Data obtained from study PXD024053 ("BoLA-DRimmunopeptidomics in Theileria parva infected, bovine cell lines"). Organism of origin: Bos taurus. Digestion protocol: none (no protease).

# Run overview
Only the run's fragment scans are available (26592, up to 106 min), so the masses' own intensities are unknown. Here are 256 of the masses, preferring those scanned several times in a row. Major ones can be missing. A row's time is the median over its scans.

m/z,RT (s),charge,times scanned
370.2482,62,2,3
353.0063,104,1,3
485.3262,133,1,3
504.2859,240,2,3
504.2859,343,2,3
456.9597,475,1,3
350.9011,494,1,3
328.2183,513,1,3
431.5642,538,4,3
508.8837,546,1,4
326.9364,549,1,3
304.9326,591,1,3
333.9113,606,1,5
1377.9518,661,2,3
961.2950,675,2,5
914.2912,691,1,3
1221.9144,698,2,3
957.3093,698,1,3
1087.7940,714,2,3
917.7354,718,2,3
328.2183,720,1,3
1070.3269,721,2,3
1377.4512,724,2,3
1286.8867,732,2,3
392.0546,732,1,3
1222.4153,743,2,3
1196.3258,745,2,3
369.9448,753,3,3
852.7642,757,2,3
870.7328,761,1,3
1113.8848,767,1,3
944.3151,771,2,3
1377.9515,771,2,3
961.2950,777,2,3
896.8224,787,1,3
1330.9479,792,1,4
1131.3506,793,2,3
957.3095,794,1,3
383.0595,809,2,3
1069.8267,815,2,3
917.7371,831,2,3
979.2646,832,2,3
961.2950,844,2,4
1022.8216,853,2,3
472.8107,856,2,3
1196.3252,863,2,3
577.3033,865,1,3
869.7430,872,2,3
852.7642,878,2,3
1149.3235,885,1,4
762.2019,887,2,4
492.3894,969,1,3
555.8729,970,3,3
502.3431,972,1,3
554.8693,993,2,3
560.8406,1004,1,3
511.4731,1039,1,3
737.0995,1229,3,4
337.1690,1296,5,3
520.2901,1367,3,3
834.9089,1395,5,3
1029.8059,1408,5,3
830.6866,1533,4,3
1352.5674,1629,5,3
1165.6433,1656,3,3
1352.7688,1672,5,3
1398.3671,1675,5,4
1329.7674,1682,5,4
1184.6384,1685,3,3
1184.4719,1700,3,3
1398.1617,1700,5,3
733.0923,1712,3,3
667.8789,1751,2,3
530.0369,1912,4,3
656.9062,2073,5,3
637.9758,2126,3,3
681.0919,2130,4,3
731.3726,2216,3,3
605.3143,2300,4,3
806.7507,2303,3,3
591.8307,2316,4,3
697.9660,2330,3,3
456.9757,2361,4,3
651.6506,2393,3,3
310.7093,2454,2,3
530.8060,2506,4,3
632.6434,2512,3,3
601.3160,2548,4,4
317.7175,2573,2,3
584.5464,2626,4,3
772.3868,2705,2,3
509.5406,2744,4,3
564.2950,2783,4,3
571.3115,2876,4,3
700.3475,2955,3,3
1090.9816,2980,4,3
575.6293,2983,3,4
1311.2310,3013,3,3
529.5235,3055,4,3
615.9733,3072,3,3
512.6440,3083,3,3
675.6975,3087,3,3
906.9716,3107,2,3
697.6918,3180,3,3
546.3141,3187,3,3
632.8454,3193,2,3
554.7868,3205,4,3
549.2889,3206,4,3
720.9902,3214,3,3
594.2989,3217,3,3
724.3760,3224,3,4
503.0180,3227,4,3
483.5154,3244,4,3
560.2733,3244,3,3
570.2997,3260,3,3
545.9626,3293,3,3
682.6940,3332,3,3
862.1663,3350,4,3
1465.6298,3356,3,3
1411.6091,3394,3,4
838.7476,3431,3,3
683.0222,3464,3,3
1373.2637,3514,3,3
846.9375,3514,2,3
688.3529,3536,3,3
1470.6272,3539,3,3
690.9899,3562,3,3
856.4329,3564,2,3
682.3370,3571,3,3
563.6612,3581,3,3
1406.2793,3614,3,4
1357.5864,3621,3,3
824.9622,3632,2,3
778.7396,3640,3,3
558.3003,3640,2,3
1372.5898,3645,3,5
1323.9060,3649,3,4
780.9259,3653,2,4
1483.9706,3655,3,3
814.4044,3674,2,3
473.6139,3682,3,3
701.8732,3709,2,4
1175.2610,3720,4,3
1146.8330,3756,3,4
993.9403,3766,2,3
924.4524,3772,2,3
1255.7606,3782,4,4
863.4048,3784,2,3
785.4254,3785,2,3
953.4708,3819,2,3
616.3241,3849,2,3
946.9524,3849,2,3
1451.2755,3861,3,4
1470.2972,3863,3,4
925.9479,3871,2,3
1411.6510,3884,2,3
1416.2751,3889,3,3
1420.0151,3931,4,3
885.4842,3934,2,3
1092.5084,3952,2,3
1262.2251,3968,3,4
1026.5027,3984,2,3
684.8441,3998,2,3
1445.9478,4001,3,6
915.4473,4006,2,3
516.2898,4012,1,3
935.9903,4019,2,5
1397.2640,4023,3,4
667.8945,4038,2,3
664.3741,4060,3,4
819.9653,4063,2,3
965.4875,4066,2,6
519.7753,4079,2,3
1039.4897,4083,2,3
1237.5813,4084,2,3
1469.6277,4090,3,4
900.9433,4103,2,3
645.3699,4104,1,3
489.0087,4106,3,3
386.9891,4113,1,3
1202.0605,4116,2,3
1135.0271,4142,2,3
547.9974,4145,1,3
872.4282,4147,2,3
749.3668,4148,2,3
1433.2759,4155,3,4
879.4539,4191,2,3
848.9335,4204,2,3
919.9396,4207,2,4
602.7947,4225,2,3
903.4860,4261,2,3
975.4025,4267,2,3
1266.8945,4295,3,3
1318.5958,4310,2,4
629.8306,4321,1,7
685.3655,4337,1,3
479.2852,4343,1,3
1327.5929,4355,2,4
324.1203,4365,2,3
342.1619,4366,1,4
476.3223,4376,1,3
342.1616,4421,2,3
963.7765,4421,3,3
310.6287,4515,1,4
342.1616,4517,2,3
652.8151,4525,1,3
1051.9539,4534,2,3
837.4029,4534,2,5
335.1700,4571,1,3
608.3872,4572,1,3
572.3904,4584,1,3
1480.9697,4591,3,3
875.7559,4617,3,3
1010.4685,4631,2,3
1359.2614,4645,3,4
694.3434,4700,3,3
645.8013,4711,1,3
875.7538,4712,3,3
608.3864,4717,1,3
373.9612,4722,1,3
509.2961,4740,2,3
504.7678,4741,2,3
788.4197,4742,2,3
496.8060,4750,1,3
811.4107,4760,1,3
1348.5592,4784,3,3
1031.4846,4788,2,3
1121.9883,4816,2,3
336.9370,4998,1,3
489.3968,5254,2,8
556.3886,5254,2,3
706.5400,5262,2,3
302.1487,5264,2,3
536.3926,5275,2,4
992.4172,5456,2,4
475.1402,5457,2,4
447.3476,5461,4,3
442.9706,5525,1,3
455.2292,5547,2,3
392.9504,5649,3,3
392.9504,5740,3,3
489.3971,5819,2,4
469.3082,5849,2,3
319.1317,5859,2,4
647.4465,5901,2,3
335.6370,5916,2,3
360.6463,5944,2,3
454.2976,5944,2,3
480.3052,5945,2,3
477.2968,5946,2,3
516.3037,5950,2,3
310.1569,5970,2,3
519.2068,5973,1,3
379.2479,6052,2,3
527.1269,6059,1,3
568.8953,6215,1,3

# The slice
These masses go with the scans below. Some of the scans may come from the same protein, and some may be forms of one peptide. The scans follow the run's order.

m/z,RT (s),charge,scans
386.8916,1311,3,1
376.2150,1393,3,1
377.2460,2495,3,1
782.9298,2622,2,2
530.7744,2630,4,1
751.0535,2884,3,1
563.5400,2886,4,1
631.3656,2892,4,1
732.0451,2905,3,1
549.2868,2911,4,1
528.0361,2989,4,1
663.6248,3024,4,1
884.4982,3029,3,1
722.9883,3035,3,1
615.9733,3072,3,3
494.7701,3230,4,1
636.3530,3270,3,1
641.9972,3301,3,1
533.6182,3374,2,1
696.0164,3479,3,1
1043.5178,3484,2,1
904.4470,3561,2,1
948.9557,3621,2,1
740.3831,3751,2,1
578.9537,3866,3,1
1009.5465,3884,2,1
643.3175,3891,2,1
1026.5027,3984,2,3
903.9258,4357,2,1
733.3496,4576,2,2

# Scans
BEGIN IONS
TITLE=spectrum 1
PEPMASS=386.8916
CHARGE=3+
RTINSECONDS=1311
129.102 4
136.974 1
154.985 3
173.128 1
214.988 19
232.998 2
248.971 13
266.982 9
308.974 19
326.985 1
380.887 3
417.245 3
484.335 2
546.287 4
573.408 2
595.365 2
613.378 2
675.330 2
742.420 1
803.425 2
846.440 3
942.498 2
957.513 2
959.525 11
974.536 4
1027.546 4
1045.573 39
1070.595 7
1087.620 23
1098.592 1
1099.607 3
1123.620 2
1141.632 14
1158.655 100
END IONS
Suggested sequence: AKRKEEERL
Match confidence: secure
Assigned peaks: 417.245 [y3]; 546.287 [y4]; 675.330 [y5]; 803.425 [y6]; 959.525 [y7]; 1087.620 [y8]; 484.335 [b4]; 613.378 [b5]; 742.420 [b6]; 942.498 [y7-NH3]; 1070.595 [y8-NH3]; 595.365 [b5-H2O]; 380.887 [precursor-H2O+++]; 1158.655 [precursor]

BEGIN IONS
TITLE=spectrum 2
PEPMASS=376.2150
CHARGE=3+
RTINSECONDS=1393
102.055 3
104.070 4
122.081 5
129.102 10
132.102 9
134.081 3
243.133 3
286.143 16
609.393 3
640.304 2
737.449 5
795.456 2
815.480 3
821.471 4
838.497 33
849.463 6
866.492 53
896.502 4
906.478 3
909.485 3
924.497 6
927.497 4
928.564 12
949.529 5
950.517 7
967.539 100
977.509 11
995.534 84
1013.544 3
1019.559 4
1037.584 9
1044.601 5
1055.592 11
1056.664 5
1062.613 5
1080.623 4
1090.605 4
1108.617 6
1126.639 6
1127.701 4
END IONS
Suggested sequence: AKRPRQEEL
Match confidence: probable
Assigned peaks: 132.102 [y1]; 927.497 [y7]; 1055.592 [y8]; 609.393 [b5]; 737.449 [b6]; 866.492 [b7]; 995.534 [b8]; 243.133 [y2-H2O]; 909.485 [y7-H2O]; 1037.584 [y8-H2O]; 849.463 [b7-NH3]; 838.497 [a7]; 967.539 [a8]; 640.304 [internal PRQEE]; 102.055 [E immonium]

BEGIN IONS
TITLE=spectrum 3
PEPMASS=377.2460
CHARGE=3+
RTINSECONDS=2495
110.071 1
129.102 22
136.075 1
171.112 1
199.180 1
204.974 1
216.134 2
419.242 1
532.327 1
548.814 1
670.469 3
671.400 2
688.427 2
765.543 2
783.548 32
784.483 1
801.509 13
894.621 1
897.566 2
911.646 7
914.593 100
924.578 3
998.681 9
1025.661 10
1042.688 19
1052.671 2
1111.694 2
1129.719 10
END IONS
Suggested sequence: SKLIRILRM
Match confidence: secure
Assigned peaks: 419.242 [y3]; 532.327 [y4]; 688.427 [y5]; 801.509 [y6]; 914.593 [y7]; 1042.688 [y8]; 216.134 [b2]; 671.400 [y5-NH3]; 784.483 [y6-NH3]; 897.566 [y7-NH3]; 1025.661 [y8-NH3]; 1129.719 [precursor]

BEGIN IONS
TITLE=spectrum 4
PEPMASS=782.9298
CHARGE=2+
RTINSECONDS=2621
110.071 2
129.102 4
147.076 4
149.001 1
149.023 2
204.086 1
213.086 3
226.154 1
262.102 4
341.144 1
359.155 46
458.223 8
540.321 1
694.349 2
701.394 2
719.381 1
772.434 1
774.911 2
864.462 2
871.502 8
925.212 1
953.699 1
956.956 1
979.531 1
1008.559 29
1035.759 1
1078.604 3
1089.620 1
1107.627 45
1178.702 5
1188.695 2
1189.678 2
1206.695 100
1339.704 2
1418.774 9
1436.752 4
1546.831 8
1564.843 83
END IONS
Suggested sequence: KPAQYIAVHVVPDQ
Match confidence: secure
Assigned peaks: 147.076 [y1]; 262.102 [y2]; 359.155 [y3]; 458.223 [y4]; 694.349 [y6]; 864.462 [y8]; 1339.704 [y12]; 1436.752 [y13]; 226.154 [b2]; 701.394 [b6]; 772.434 [b7]; 871.502 [b8]; 1008.559 [b9]; 1107.627 [b10]; 1206.695 [b11]; 1418.774 [b13]; 341.144 [y3-H2O]; 1089.620 [b10-H2O]; 1188.695 [b11-H2O]; 1189.678 [b11-NH3]; 1178.702 [a11]; 1564.843 [precursor]; 213.086 [internal PD]; 110.071 [H immonium]

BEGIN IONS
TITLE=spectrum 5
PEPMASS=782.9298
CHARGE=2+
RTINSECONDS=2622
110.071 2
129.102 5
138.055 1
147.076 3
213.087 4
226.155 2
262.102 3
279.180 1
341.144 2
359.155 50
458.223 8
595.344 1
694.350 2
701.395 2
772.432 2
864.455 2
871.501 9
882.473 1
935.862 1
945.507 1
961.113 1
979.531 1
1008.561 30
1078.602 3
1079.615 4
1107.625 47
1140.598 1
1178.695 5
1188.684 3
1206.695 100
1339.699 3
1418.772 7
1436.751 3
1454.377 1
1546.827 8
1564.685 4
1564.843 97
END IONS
The same precursor as scan 4 and at about the same time. Recurring here: that scan's y1, y2, y3, y4, y6, y8, y12 and y13.
Suggested sequence: KPAQYIAVHVVPDQ
Match confidence: secure
Assigned peaks: 147.076 [y1]; 262.102 [y2]; 359.155 [y3]; 458.223 [y4]; 694.350 [y6]; 864.455 [y8]; 1140.598 [y10]; 1339.699 [y12]; 1436.751 [y13]; 226.155 [b2]; 701.395 [b6]; 772.432 [b7]; 871.501 [b8]; 1008.561 [b9]; 1107.625 [b10]; 1206.695 [b11]; 1418.772 [b13]; 341.144 [y3-H2O]; 279.180 [b3-H2O]; 1188.684 [b11-H2O]; 595.344 [b11-NH3++]; 1178.695 [a11]; 1564.843 [precursor]; 213.087 [internal PD]; 110.071 [H immonium]

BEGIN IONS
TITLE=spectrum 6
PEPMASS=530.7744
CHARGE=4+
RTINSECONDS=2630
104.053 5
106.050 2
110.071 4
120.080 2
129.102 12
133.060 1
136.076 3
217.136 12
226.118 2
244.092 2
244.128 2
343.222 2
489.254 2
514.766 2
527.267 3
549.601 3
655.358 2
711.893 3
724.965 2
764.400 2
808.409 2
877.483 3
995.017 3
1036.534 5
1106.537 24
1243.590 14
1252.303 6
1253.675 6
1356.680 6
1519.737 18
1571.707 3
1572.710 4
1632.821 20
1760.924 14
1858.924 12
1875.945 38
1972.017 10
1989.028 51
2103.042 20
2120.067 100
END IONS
Suggested sequence: MLDKIYIHPRYNWKEN
Match confidence: secure
Assigned peaks: 133.060 [y1]; 1106.537 [y8]; 1243.590 [y9]; 1356.680 [y10]; 1519.737 [y11]; 1632.821 [y12]; 1760.924 [y13]; 1875.945 [y14]; 1989.028 [y15]; 995.017 [y15++]; 764.400 [b6]; 877.483 [b7]; 244.092 [y2-H2O]; 808.409 [y12-NH3++]; 1858.924 [y14-NH3]; 1972.017 [y15-NH3]; 217.136 [a2]; 2120.067 [precursor]; 244.128 [internal DK]; 104.053 [M immonium]; 110.071 [H immonium]; 136.076 [Y immonium]

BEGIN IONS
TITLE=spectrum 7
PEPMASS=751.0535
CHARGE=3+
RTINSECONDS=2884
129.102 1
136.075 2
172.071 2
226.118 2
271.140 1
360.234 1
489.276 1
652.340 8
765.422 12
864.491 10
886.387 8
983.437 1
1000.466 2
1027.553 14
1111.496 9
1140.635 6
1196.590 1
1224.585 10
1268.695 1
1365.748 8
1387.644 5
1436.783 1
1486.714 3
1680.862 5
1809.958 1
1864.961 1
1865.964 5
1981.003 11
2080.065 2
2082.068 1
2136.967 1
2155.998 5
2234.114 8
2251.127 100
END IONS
Suggested sequence: GNVDGKDEAPQLYVLYEKGR
Match confidence: secure
Assigned peaks: 360.234 [y3]; 489.276 [y4]; 652.340 [y5]; 765.422 [y6]; 864.491 [y7]; 1027.553 [y8]; 1140.635 [y9]; 1268.695 [y10]; 1365.748 [y11]; 1436.783 [y12]; 1680.862 [y14]; 1865.964 [y16]; 1981.003 [y17]; 2080.065 [y18]; 172.071 [b2]; 271.140 [b3]; 886.387 [b9]; 983.437 [b10]; 1111.496 [b11]; 1224.585 [b12]; 1387.644 [b13]; 1486.714 [b14]; 1196.590 [a12]; 2251.127 [precursor]; 226.118 [internal PQ]; 136.075 [Y immonium]

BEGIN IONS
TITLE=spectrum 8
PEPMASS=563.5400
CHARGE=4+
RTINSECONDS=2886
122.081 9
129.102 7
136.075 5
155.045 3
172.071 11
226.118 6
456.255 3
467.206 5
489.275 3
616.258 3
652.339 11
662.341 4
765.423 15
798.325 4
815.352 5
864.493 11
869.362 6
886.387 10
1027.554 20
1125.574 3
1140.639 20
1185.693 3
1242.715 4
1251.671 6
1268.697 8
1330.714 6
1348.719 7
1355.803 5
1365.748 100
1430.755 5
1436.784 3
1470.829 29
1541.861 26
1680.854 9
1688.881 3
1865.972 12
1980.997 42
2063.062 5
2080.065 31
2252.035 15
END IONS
The same neutral mass as scan 7, in a different charge state and at about the same time. The peaks in common include that scan's y9, y10, y11, y12, y14, y16, y17 and y18.
Suggested sequence: GNVDGKDEAPQLYVLYEKGR
Match confidence: secure
Assigned peaks: 489.275 [y4]; 652.339 [y5]; 765.423 [y6]; 864.493 [y7]; 1027.554 [y8]; 1140.639 [y9]; 1268.697 [y10]; 1365.748 [y11]; 1436.784 [y12]; 1680.854 [y14]; 1865.972 [y16]; 1980.997 [y17]; 2080.065 [y18]; 172.071 [b2]; 815.352 [b8]; 886.387 [b9]; 1251.671 [y10-NH3]; 1348.719 [y11-NH3]; 155.045 [b2-NH3]; 798.325 [b8-NH3]; 869.362 [b9-NH3]; 226.118 [internal PQ]; 136.075 [Y immonium]

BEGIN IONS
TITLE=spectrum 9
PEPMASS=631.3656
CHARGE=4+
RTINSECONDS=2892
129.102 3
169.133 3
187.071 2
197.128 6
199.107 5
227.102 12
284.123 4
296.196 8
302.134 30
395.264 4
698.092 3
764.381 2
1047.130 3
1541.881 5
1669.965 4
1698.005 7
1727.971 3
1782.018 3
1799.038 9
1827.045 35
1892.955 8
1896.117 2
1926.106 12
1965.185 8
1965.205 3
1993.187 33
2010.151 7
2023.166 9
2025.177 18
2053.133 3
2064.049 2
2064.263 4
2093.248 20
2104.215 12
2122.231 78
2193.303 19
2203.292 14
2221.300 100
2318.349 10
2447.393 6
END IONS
Suggested sequence: VPVVPEHGRKDTIIKPLLVEPEG
Match confidence: probable
Assigned peaks: 302.134 [y3]; 197.128 [b2]; 296.196 [b3]; 395.264 [b4]; 1541.881 [b14]; 1669.965 [b15]; 1993.187 [b18]; 698.092 [b19+++]; 2221.300 [b20]; 2318.349 [b21]; 2447.393 [b22]; 187.071 [y2-H2O]; 284.123 [y3-H2O]; 2203.292 [b20-H2O]; 169.133 [a2]; 1965.185 [a18]; 2193.303 [a20]; 199.107 [internal PE-CO]; 227.102 [internal PE]

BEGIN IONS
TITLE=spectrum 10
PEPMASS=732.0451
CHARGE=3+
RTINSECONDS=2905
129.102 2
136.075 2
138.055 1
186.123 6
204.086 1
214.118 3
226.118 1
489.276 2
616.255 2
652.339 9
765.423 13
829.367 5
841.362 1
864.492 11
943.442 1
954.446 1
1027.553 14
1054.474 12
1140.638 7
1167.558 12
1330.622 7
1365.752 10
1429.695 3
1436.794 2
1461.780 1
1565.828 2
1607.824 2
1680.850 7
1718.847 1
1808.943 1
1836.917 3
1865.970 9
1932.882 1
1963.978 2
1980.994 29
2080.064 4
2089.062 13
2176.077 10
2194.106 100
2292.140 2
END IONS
Relative to scan 8, the neutral mass is about 57.02 Da lighter. Recurring here: that scan's y8, y9, y11, y12, y14, y16, y17 and y18. Shifted by that mass: that scan's b9 to 829.367 (b8 here).
Suggested sequence: NVDGKDEAPQLYVLYEKGR
Match confidence: secure
Assigned peaks: 489.276 [y4]; 652.339 [y5]; 765.423 [y6]; 864.492 [y7]; 1027.553 [y8]; 1140.638 [y9]; 1365.752 [y11]; 1436.794 [y12]; 1565.828 [y13]; 1680.850 [y14]; 1808.943 [y15]; 1865.970 [y16]; 1980.994 [y17]; 2080.064 [y18]; 214.118 [b2]; 829.367 [b8]; 1054.474 [b10]; 1167.558 [b11]; 1330.622 [b12]; 1429.695 [b13]; 1963.978 [y17-NH3]; 186.123 [a2]; 2194.106 [precursor]; 226.118 [internal PQ]; 136.075 [Y immonium]

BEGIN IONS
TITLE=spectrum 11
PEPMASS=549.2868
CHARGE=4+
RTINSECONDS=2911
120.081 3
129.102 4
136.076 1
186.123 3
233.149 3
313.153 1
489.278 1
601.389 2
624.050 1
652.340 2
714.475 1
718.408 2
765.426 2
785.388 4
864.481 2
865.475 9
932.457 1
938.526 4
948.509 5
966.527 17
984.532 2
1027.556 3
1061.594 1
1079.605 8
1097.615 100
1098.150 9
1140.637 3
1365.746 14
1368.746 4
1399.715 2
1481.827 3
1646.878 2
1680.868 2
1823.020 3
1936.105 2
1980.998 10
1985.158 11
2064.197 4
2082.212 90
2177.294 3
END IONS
The same neutral mass as scan 10, at another charge and at about the same time. The peaks in common include scan 10's y4, y5, y6, y8, y9, y11, y14 and y17.
Suggested sequence: NVDGKDEAPQLYVLYEKGR
Match confidence: probable
Assigned peaks: 489.278 [y4]; 652.340 [y5]; 765.426 [y6]; 1027.556 [y8]; 1140.637 [y9]; 1365.746 [y11]; 1680.868 [y14]; 1980.998 [y17]; 186.123 [a2]; 136.076 [Y immonium]

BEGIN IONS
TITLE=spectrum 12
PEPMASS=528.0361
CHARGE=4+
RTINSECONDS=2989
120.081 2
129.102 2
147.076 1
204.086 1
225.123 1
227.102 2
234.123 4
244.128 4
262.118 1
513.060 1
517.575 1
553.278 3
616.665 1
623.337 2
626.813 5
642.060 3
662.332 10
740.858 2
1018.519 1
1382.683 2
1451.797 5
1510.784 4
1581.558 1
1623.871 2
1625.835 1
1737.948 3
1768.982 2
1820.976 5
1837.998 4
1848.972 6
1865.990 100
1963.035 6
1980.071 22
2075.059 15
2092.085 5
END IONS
Suggested sequence: no peptide assigned

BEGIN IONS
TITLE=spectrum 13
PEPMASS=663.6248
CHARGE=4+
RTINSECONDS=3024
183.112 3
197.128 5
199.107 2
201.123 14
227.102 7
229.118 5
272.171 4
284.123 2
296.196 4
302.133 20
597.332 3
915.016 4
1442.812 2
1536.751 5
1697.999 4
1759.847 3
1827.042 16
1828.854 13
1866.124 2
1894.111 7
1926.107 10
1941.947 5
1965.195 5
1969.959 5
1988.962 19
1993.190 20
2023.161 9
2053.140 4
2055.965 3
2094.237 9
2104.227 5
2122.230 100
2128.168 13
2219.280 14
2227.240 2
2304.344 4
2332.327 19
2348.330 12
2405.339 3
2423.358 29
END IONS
Suggested sequence: EVPVVPEHGRKDTIIKPLLVEPEG
Match confidence: uncertain
Assigned peaks: 302.133 [y3]; 2128.168 [y19]; 2227.240 [y20]; 2423.358 [y22]; 229.118 [b2]; 2122.230 [b19]; 284.123 [y3-H2O]; 2405.339 [y22-H2O]; 2104.227 [b19-H2O]; 2332.327 [b21-H2O]; 201.123 [a2]; 2094.237 [a19]; 197.128 [internal VP]; 199.107 [internal PE-CO]; 227.102 [internal PE]; 296.196 [internal VPV]

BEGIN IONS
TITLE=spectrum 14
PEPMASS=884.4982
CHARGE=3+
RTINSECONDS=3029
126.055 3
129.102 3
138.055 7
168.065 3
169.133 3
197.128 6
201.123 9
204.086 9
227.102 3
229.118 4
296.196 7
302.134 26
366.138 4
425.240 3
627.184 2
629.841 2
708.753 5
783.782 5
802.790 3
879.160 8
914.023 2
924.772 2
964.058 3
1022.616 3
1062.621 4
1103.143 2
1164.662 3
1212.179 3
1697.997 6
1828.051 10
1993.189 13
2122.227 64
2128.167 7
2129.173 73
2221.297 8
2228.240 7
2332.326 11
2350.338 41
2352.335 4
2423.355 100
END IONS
Relative to scan 9, the neutral mass is about 129.04 Da heavier. The peaks in common include scan 9's y3. Shifted by that mass: scan 9's b3 to 425.240 (b4 here), b18 to 2122.227 (b19 here), b20 to 2350.338 (b21 here).
Suggested sequence: EVPVVPEHGRKDTIIKPLLVEPEG
Match confidence: probable
Assigned peaks: 302.134 [y3]; 2128.167 [y19]; 2423.355 [y22]; 1212.179 [y22++]; 229.118 [b2]; 425.240 [b4]; 2122.227 [b19]; 2221.297 [b20]; 2350.338 [b21]; 2332.326 [b21-H2O]; 201.123 [a2]; 169.133 [internal VP-CO]; 197.128 [internal VP]; 227.102 [internal PE]; 296.196 [internal VPV]

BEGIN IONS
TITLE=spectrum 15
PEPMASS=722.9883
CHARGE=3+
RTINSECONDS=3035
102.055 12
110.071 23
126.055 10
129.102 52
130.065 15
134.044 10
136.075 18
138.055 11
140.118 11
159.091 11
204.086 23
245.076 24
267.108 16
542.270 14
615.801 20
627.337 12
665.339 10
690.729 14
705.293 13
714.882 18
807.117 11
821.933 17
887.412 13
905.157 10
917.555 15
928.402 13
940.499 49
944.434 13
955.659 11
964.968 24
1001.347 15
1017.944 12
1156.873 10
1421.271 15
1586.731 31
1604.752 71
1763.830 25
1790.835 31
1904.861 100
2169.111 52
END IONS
Suggested sequence: EHFKGYEYVSHINWNED
Match confidence: probable
Assigned peaks: 134.044 [y1]; 267.108 [b2]; 542.270 [b4]; 1604.752 [b13]; 1790.835 [b14]; 1904.861 [b15]; 245.076 [y2-H2O]; 1586.731 [b13-H2O]; 887.412 [b14-NH3++]; 944.434 [b15-NH3++]; 102.055 [a1]; 110.071 [H immonium]; 136.075 [Y immonium]; 159.091 [W immonium]

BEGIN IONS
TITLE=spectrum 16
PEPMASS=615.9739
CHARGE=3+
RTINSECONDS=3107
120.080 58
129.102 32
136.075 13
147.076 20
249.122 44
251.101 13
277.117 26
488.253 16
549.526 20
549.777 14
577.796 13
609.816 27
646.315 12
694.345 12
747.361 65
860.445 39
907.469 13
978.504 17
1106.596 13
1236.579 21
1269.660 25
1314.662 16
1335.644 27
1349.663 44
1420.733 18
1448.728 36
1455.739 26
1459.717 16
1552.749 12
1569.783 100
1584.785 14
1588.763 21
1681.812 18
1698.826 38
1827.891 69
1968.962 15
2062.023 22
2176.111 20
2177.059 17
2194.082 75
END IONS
Suggested sequence: FENWYKAYQKPMIQ
Match confidence: secure
Assigned peaks: 147.076 [y1]; 488.253 [y4]; 907.469 [y7]; 978.504 [y8]; 1106.596 [y9]; 1269.660 [y10]; 1455.739 [y11]; 1569.783 [y12]; 1698.826 [y13]; 277.117 [b2]; 1552.749 [y12-NH3]; 1681.812 [b13-H2O]; 249.122 [a2]; 120.080 [F immonium]; 136.075 [Y immonium]

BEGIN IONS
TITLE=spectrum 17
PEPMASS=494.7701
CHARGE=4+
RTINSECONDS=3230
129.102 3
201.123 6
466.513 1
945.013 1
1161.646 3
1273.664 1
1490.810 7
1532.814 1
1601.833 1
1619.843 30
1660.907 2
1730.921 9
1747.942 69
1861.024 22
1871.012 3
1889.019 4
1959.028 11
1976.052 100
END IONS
Suggested sequence: DIKESIETMRIRLERS
Match confidence: probable
Assigned peaks: 1161.646 [y9]; 1490.810 [y12]; 1619.843 [y13]; 1747.942 [y14]; 1861.024 [y15]; 1871.012 [b15]; 1273.664 [y10-NH3]; 1601.833 [y13-H2O]; 1730.921 [y14-NH3]; 201.123 [a2]; 1976.052 [precursor]

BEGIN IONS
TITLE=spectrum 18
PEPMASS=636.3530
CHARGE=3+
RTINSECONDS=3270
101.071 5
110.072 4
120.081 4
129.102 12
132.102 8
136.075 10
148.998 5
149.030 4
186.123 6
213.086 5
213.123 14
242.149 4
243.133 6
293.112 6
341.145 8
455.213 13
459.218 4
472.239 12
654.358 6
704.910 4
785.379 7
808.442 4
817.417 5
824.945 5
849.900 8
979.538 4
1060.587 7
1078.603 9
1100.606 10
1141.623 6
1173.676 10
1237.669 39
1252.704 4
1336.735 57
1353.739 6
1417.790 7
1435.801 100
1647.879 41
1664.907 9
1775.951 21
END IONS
Suggested sequence: ATGKPAQYIAVHVVPDQL
Match confidence: probable
Assigned peaks: 132.102 [y1]; 472.239 [y4]; 654.358 [b7]; 817.417 [b8]; 1100.606 [b11]; 1237.669 [b12]; 1336.735 [b13]; 1435.801 [b14]; 1647.879 [b16]; 1775.951 [b17]; 242.149 [y2-H2O]; 243.133 [y2-NH3]; 455.213 [y4-NH3]; 1417.790 [b14-H2O]; 186.123 [internal GK]; 213.086 [internal PD]; 341.145 [internal PDQ]; 101.071 [Q immonium]; 110.072 [H immonium]; 136.075 [Y immonium]

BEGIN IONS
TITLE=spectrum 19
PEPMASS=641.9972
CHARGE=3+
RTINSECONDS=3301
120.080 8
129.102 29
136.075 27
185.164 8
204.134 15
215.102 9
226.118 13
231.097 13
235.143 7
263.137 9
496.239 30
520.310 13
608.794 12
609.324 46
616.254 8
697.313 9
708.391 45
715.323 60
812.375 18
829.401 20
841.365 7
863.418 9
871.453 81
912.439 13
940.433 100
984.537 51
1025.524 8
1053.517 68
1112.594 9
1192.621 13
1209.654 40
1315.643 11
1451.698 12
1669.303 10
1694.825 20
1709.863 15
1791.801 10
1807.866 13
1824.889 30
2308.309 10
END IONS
Suggested sequence: VDGKDEAPQLYVLYEKG
Match confidence: secure
Assigned peaks: 204.134 [y2]; 496.239 [y4]; 609.324 [y5]; 708.391 [y6]; 871.453 [y7]; 984.537 [y8]; 1112.594 [y9]; 1209.654 [y10]; 1709.863 [y15]; 1824.889 [y16]; 215.102 [b2]; 715.323 [b7]; 812.375 [b8]; 940.433 [b9]; 1053.517 [b10]; 608.794 [b11++]; 1315.643 [b12]; 1192.621 [y10-NH3]; 1807.866 [y16-NH3]; 697.313 [b7-H2O]; 912.439 [a9]; 1025.524 [a10]; 226.118 [internal PQ]; 235.143 [internal YV-CO]; 263.137 [internal YV]; 136.075 [Y immonium]

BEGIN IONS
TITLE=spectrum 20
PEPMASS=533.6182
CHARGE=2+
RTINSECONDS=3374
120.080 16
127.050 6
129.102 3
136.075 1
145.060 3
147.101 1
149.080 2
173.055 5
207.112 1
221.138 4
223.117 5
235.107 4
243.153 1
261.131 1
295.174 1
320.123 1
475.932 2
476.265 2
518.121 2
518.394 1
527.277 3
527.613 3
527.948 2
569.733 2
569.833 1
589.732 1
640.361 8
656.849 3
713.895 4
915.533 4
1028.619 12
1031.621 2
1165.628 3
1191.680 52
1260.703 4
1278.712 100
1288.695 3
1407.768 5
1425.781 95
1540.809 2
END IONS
Suggested sequence: unidentified

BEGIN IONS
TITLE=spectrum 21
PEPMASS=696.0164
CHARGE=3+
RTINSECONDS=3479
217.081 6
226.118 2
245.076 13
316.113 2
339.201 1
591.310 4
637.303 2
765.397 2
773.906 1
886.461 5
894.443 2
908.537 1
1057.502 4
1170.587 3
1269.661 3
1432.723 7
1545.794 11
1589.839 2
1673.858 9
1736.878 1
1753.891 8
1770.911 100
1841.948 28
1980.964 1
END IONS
Suggested sequence: DEAPQLYVLYEKGRNQY
Match confidence: secure
Assigned peaks: 637.303 [y5]; 765.397 [y6]; 894.443 [y7]; 1057.502 [y8]; 1170.587 [y9]; 1269.661 [y10]; 1432.723 [y11]; 1545.794 [y12]; 1673.858 [y13]; 1770.911 [y14]; 1841.948 [y15]; 245.076 [b2]; 316.113 [b3]; 1753.891 [y14-NH3]; 217.081 [a2]; 226.118 [internal PQ]; 339.201 [internal PQL]

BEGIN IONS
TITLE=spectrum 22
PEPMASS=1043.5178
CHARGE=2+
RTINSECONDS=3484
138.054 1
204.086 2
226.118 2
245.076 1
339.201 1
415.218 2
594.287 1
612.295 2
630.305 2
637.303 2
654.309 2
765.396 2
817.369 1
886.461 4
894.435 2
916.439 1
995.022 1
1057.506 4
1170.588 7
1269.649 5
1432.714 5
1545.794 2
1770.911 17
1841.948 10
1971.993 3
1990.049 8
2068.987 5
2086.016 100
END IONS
The same neutral mass as scan 21, in a different charge state and at about the same time. Shared peaks include scan 21's y7, y8, y9, y10, y11, y12, y14 and y15.
Suggested sequence: DEAPQLYVLYEKGRNQY
Match confidence: secure
Assigned peaks: 637.303 [y5]; 765.396 [y6]; 894.435 [y7]; 1057.506 [y8]; 1170.588 [y9]; 1269.649 [y10]; 1432.714 [y11]; 1545.794 [y12]; 1770.911 [y14]; 1841.948 [y15]; 245.076 [b2]; 654.309 [b6]; 817.369 [b7]; 916.439 [b8]; 2086.016 [precursor]; 339.201 [internal PQL]

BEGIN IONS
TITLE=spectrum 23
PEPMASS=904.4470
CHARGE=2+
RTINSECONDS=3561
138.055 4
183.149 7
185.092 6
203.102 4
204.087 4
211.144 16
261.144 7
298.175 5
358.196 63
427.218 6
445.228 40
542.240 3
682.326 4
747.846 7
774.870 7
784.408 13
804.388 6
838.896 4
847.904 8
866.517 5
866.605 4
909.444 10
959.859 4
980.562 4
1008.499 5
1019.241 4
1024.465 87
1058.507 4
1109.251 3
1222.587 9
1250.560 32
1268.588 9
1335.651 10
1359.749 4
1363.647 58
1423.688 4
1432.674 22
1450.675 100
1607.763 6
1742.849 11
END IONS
Suggested sequence: SSSFSRSGLDPEISPLE
Match confidence: probable
Assigned peaks: 261.144 [y2]; 358.196 [y3]; 445.228 [y4]; 784.408 [y7]; 909.444 [b9]; 1024.465 [b10]; 1250.560 [b12]; 1363.647 [b13]; 682.326 [b13++]; 1450.675 [b14]; 427.218 [y4-H2O]; 1432.674 [b14-H2O]; 1335.651 [a13]; 183.149 [internal PL-CO]; 185.092 [internal SP]; 211.144 [internal PL]; 298.175 [internal ISP]

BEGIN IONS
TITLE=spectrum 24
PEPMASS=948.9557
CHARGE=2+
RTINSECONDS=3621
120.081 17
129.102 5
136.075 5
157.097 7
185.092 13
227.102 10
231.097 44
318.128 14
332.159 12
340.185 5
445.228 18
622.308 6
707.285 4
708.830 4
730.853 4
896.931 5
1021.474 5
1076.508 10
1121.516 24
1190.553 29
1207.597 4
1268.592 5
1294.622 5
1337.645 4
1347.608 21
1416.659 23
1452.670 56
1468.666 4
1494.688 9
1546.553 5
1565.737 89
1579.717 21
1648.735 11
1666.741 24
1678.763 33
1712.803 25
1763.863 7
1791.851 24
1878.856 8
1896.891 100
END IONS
Suggested sequence: SPFPSSSFSRSGLDPEIS
Match confidence: secure
Assigned peaks: 445.228 [y4]; 1207.597 [y11]; 1294.622 [y12]; 1565.737 [y15]; 1712.803 [y16]; 185.092 [b2]; 332.159 [b3]; 1337.645 [b13]; 1452.670 [b14]; 1678.763 [b16]; 1791.851 [b17]; 157.097 [a2]; 1763.863 [a17]; 1896.891 [precursor]; 227.102 [internal PE]; 340.185 [internal PEI]; 120.081 [F immonium]

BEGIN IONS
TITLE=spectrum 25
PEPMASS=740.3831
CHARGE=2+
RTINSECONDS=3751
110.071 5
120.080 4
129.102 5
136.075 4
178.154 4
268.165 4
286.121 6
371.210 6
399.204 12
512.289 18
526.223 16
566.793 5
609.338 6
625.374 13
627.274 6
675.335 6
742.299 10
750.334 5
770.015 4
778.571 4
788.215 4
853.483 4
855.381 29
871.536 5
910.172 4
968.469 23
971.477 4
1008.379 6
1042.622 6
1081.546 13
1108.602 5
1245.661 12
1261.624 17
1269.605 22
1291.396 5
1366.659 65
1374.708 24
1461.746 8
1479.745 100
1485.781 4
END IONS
Suggested sequence: IPGMLIIDTPGHES
Match confidence: secure
Assigned peaks: 526.223 [y5]; 627.274 [y6]; 742.299 [y7]; 855.381 [y8]; 968.469 [y9]; 1081.546 [y10]; 1269.605 [y12]; 1366.659 [y13]; 268.165 [b3]; 399.204 [b4]; 512.289 [b5]; 625.374 [b6]; 853.483 [b8]; 1108.602 [b11]; 1245.661 [b12]; 1374.708 [b13]; 371.210 [a4]; 1479.745 [precursor]; 286.121 [internal PGM]; 110.071 [H immonium]

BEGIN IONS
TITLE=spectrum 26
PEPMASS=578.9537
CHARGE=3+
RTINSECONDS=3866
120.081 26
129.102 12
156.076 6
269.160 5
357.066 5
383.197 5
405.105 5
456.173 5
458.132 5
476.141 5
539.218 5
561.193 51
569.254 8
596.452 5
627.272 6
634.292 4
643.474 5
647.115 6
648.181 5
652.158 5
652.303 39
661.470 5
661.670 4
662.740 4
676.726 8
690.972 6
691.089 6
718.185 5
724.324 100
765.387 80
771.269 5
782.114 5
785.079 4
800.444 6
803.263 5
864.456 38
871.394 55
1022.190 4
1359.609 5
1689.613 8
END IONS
Suggested sequence: DHGATGILVFPNEDLH
Match confidence: secure
Assigned peaks: 156.076 [y1]; 269.160 [y2]; 627.272 [y5]; 724.324 [y6]; 871.394 [y7]; 539.218 [b6]; 652.303 [b7]; 765.387 [b8]; 383.197 [b8++]; 864.456 [b9]; 634.292 [b7-H2O]; 456.173 [internal PNED]; 569.254 [internal PNEDL]; 120.081 [F immonium]

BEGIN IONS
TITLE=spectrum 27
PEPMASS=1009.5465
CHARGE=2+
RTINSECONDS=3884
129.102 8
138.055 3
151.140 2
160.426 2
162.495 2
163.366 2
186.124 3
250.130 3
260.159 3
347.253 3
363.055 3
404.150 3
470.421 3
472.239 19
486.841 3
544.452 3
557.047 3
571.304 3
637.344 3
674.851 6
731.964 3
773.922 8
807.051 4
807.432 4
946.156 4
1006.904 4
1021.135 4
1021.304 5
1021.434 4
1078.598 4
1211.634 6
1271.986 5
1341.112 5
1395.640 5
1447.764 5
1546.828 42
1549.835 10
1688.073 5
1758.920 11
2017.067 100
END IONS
Compared with scan 18, this peptide measures about 111.04 Da heavier. Recurring here: that scan's y4. Shifted by that mass: scan 18's b11 to 1211.634 (b12 here), b13 to 1447.764 (b14 here), b14 to 1546.828 (b15 here), b16 to 1758.920 (b17 here).
Suggested sequence: [Gln->pyro-Glu]-QATGKPAQYIAVHVVPDQL
Match confidence: probable
Assigned peaks: 260.159 [y2]; 472.239 [y4]; 571.304 [y5]; 807.432 [y7]; 1549.835 [y14]; 1211.634 [b12]; 674.851 [b13++]; 1447.764 [b14]; 1546.828 [b15]; 773.922 [b15++]; 1758.920 [b17]

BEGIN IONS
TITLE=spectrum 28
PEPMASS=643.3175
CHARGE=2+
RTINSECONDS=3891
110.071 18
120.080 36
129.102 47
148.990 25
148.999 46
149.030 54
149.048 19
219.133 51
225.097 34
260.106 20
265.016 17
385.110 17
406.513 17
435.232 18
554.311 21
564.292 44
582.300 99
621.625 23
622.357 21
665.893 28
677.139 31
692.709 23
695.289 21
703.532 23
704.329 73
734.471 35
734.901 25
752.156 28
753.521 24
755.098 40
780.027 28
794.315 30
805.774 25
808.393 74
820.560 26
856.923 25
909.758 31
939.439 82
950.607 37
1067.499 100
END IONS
Suggested sequence: HSPLFPEMQSL
Match confidence: probable
Assigned peaks: 219.133 [y2]; 704.329 [y6]; 225.097 [b2]; 435.232 [b4]; 582.300 [b5]; 808.393 [b7]; 939.439 [b8]; 1067.499 [b9]; 564.292 [b5-H2O]; 260.106 [internal MQ]; 110.071 [H immonium]; 120.080 [F immonium]

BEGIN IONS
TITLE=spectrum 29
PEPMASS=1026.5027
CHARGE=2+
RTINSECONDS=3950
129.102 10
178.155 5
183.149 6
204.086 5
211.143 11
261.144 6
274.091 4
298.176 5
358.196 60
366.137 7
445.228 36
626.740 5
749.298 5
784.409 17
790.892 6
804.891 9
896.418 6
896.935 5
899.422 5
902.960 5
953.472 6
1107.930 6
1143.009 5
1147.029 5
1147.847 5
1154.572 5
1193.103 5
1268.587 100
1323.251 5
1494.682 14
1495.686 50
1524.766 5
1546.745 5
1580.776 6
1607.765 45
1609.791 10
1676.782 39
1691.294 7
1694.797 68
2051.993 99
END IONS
Relative to scan 23, the neutral mass is about 244.11 Da heavier. Shared peaks include scan 23's y2, y3, y4 and y7. Shifted by that mass: scan 23's b10 to 1268.587 (b12 here), b12 to 1494.682 (b14 here), b13 to 1607.765 (b15 here), b14 to 1694.797 (b16 here).
Suggested sequence: FPSSSFSRSGLDPEISPLE
Match confidence: probable
Assigned peaks: 261.144 [y2]; 358.196 [y3]; 445.228 [y4]; 784.409 [y7]; 896.418 [b8]; 1268.587 [b12]; 1494.682 [b14]; 1607.765 [b15]; 1694.797 [b16]; 1676.782 [b16-H2O]; 2051.993 [precursor]; 183.149 [internal PL-CO]; 211.143 [internal PL]; 298.176 [internal ISP]

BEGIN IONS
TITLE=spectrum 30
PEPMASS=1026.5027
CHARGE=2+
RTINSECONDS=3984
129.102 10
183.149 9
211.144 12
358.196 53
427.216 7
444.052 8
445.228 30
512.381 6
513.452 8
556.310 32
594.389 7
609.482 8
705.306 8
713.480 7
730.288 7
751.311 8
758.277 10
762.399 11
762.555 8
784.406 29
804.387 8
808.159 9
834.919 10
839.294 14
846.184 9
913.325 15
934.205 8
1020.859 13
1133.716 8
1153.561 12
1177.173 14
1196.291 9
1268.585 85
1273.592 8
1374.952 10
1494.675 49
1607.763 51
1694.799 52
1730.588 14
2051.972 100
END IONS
Same precursor as scan 29. The peaks in common include scan 29's b12, b14, b15, b16, y3, y4 and y7.
Suggested sequence: FPSSSFSRSGLDPEISPLE
Match confidence: probable
Assigned peaks: 358.196 [y3]; 445.228 [y4]; 784.406 [y7]; 1153.561 [b11]; 1268.585 [b12]; 1494.675 [b14]; 1607.763 [b15]; 804.387 [b15++]; 1694.799 [b16]; 427.216 [y4-H2O]; 2051.972 [precursor]; 183.149 [internal PL-CO]; 211.144 [internal PL]

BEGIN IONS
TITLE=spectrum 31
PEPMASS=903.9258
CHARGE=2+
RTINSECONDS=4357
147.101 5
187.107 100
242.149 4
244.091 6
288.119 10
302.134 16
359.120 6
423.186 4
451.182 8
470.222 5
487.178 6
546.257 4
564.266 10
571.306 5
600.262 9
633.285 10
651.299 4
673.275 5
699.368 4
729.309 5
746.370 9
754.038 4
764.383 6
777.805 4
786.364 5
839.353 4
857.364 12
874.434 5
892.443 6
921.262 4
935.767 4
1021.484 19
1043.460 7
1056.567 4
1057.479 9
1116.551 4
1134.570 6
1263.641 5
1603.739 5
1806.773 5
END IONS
Suggested sequence: TDAYLSLQELQDQDPA
Match confidence: secure
Assigned peaks: 187.107 [y2]; 302.134 [y3]; 673.275 [y6]; 786.364 [y7]; 1043.460 [y9]; 288.119 [b3]; 451.182 [b4]; 564.266 [b5]; 651.299 [b6]; 764.383 [b7]; 892.443 [b8]; 1021.484 [b9]; 1134.570 [b10]; 546.257 [b5-H2O]; 633.285 [b6-H2O]; 746.370 [b7-H2O]; 874.434 [b8-H2O]; 1116.551 [b10-H2O]; 423.186 [a4]; 242.149 [internal LQ]; 244.091 [internal QD]; 359.120 [internal DQD]; 487.178 [internal QDQD]

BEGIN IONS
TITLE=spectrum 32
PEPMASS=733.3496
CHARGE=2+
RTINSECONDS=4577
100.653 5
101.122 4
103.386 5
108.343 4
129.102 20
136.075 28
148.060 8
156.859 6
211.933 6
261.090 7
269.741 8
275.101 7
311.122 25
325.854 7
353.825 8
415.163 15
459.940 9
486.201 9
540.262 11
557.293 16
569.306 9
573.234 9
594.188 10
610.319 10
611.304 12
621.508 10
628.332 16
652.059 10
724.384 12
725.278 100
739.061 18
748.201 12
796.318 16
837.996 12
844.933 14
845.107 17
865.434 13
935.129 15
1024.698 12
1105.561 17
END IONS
Suggested sequence: ISLENLAPGMEYE
Match confidence: probable
Assigned peaks: 148.060 [y1]; 311.122 [y2]; 725.278 [y6]; 796.318 [y7]; 557.293 [b5]; 540.262 [b5-NH3]; 724.384 [b7-NH3]; 415.163 [internal PGME]; 136.075 [Y immonium]

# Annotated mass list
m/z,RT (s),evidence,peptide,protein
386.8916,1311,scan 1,AKRKEEERL,EIF5B
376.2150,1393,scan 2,AKRPRQEEL,SMC6
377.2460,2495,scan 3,SKLIRILRM,SMC6
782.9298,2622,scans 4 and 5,KPAQYIAVHVVPDQ,MIF
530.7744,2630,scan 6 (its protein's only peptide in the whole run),MLDKIYIHPRYNWKEN,F2 (rests on one peptide)
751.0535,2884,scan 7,GNVDGKDEAPQLYVLYEKGR,NEU1
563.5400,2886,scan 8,GNVDGKDEAPQLYVLYEKGR,NEU1
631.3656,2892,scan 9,VPVVPEHGRKDTIIKPLLVEPEG,A2M
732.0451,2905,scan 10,NVDGKDEAPQLYVLYEKGR,NEU1
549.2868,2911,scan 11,NVDGKDEAPQLYVLYEKGR,NEU1
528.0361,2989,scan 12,no label,-
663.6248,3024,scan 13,EVPVVPEHGRKDTIIKPLLVEPEG (uncertain),"A2M, if the peptide is right"
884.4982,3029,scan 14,EVPVVPEHGRKDTIIKPLLVEPEG,A2M
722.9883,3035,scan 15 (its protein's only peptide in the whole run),EHFKGYEYVSHINWNED,PTCH1 (rests on one peptide)
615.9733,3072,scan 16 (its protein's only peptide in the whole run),FENWYKAYQKPMIQ,GUSB (rests on one peptide)
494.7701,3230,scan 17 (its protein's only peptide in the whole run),DIKESIETMRIRLERS,TMED1 (rests on one peptide)
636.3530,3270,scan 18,ATGKPAQYIAVHVVPDQL,MIF
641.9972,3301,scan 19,VDGKDEAPQLYVLYEKG,NEU1
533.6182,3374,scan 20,no label,-
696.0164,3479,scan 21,DEAPQLYVLYEKGRNQY,NEU1
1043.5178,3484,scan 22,DEAPQLYVLYEKGRNQY,NEU1
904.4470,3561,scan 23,SSSFSRSGLDPEISPLE,IL2RB
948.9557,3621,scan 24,SPFPSSSFSRSGLDPEIS,IL2RB
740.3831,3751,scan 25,IPGMLIIDTPGHES,EIF5B
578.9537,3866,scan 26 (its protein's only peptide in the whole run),DHGATGILVFPNEDLH,LGMN (rests on one peptide)
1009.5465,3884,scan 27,[Gln->pyro-Glu]-QATGKPAQYIAVHVVPDQL,MIF
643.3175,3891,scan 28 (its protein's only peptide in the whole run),HSPLFPEMQSL,URB2 (rests on one peptide)
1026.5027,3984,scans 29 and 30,FPSSSFSRSGLDPEISPLE,IL2RB
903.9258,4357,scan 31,TDAYLSLQELQDQDPA,IL2RB
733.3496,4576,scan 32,ISLENLAPGMEYE,IL2RB

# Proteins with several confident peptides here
- Scans 1 and 25: 2 peptides of Eukaryotic translation initiation factor 5B (EIF5B, F1N6Y7). These scans cover residues 375-383 and 694-707 of its 1223 residues.
- Scans 2 and 3: 2 peptides of Structural maintenance of chromosomes 6 (SMC6, A0ABI0P0S7). These scans cover residues 15-23 and 1066-1074 of its 1098 residues.
- Scans 4, 5, 18 and 27: 3 peptides of Macrophage migration inhibitory factor (MIF, P80177). These scans cover residues 29-47 of its 115 residues.
- Scans 7, 8, 10, 11, 19, 21 and 22: 4 peptides of Sialidase-1 (NEU1, A6BMK7). These scans cover residues 378-400 of its 415 residues.
- Scans 9 and 14: 2 peptides of Alpha-2-macroglobulin (A2M, Q7SIH1). These scans cover residues 887-910 of its 1510 residues. Scan 13 may belong here too.
- Scans 23, 24, 29, 30, 31 and 32: 5 peptides of Interleukin-2 receptor subunit beta (IL2RB, A0A3Q1MTM3). These scans cover residues 255-267, 370-390 and 598-613 of its 616 residues.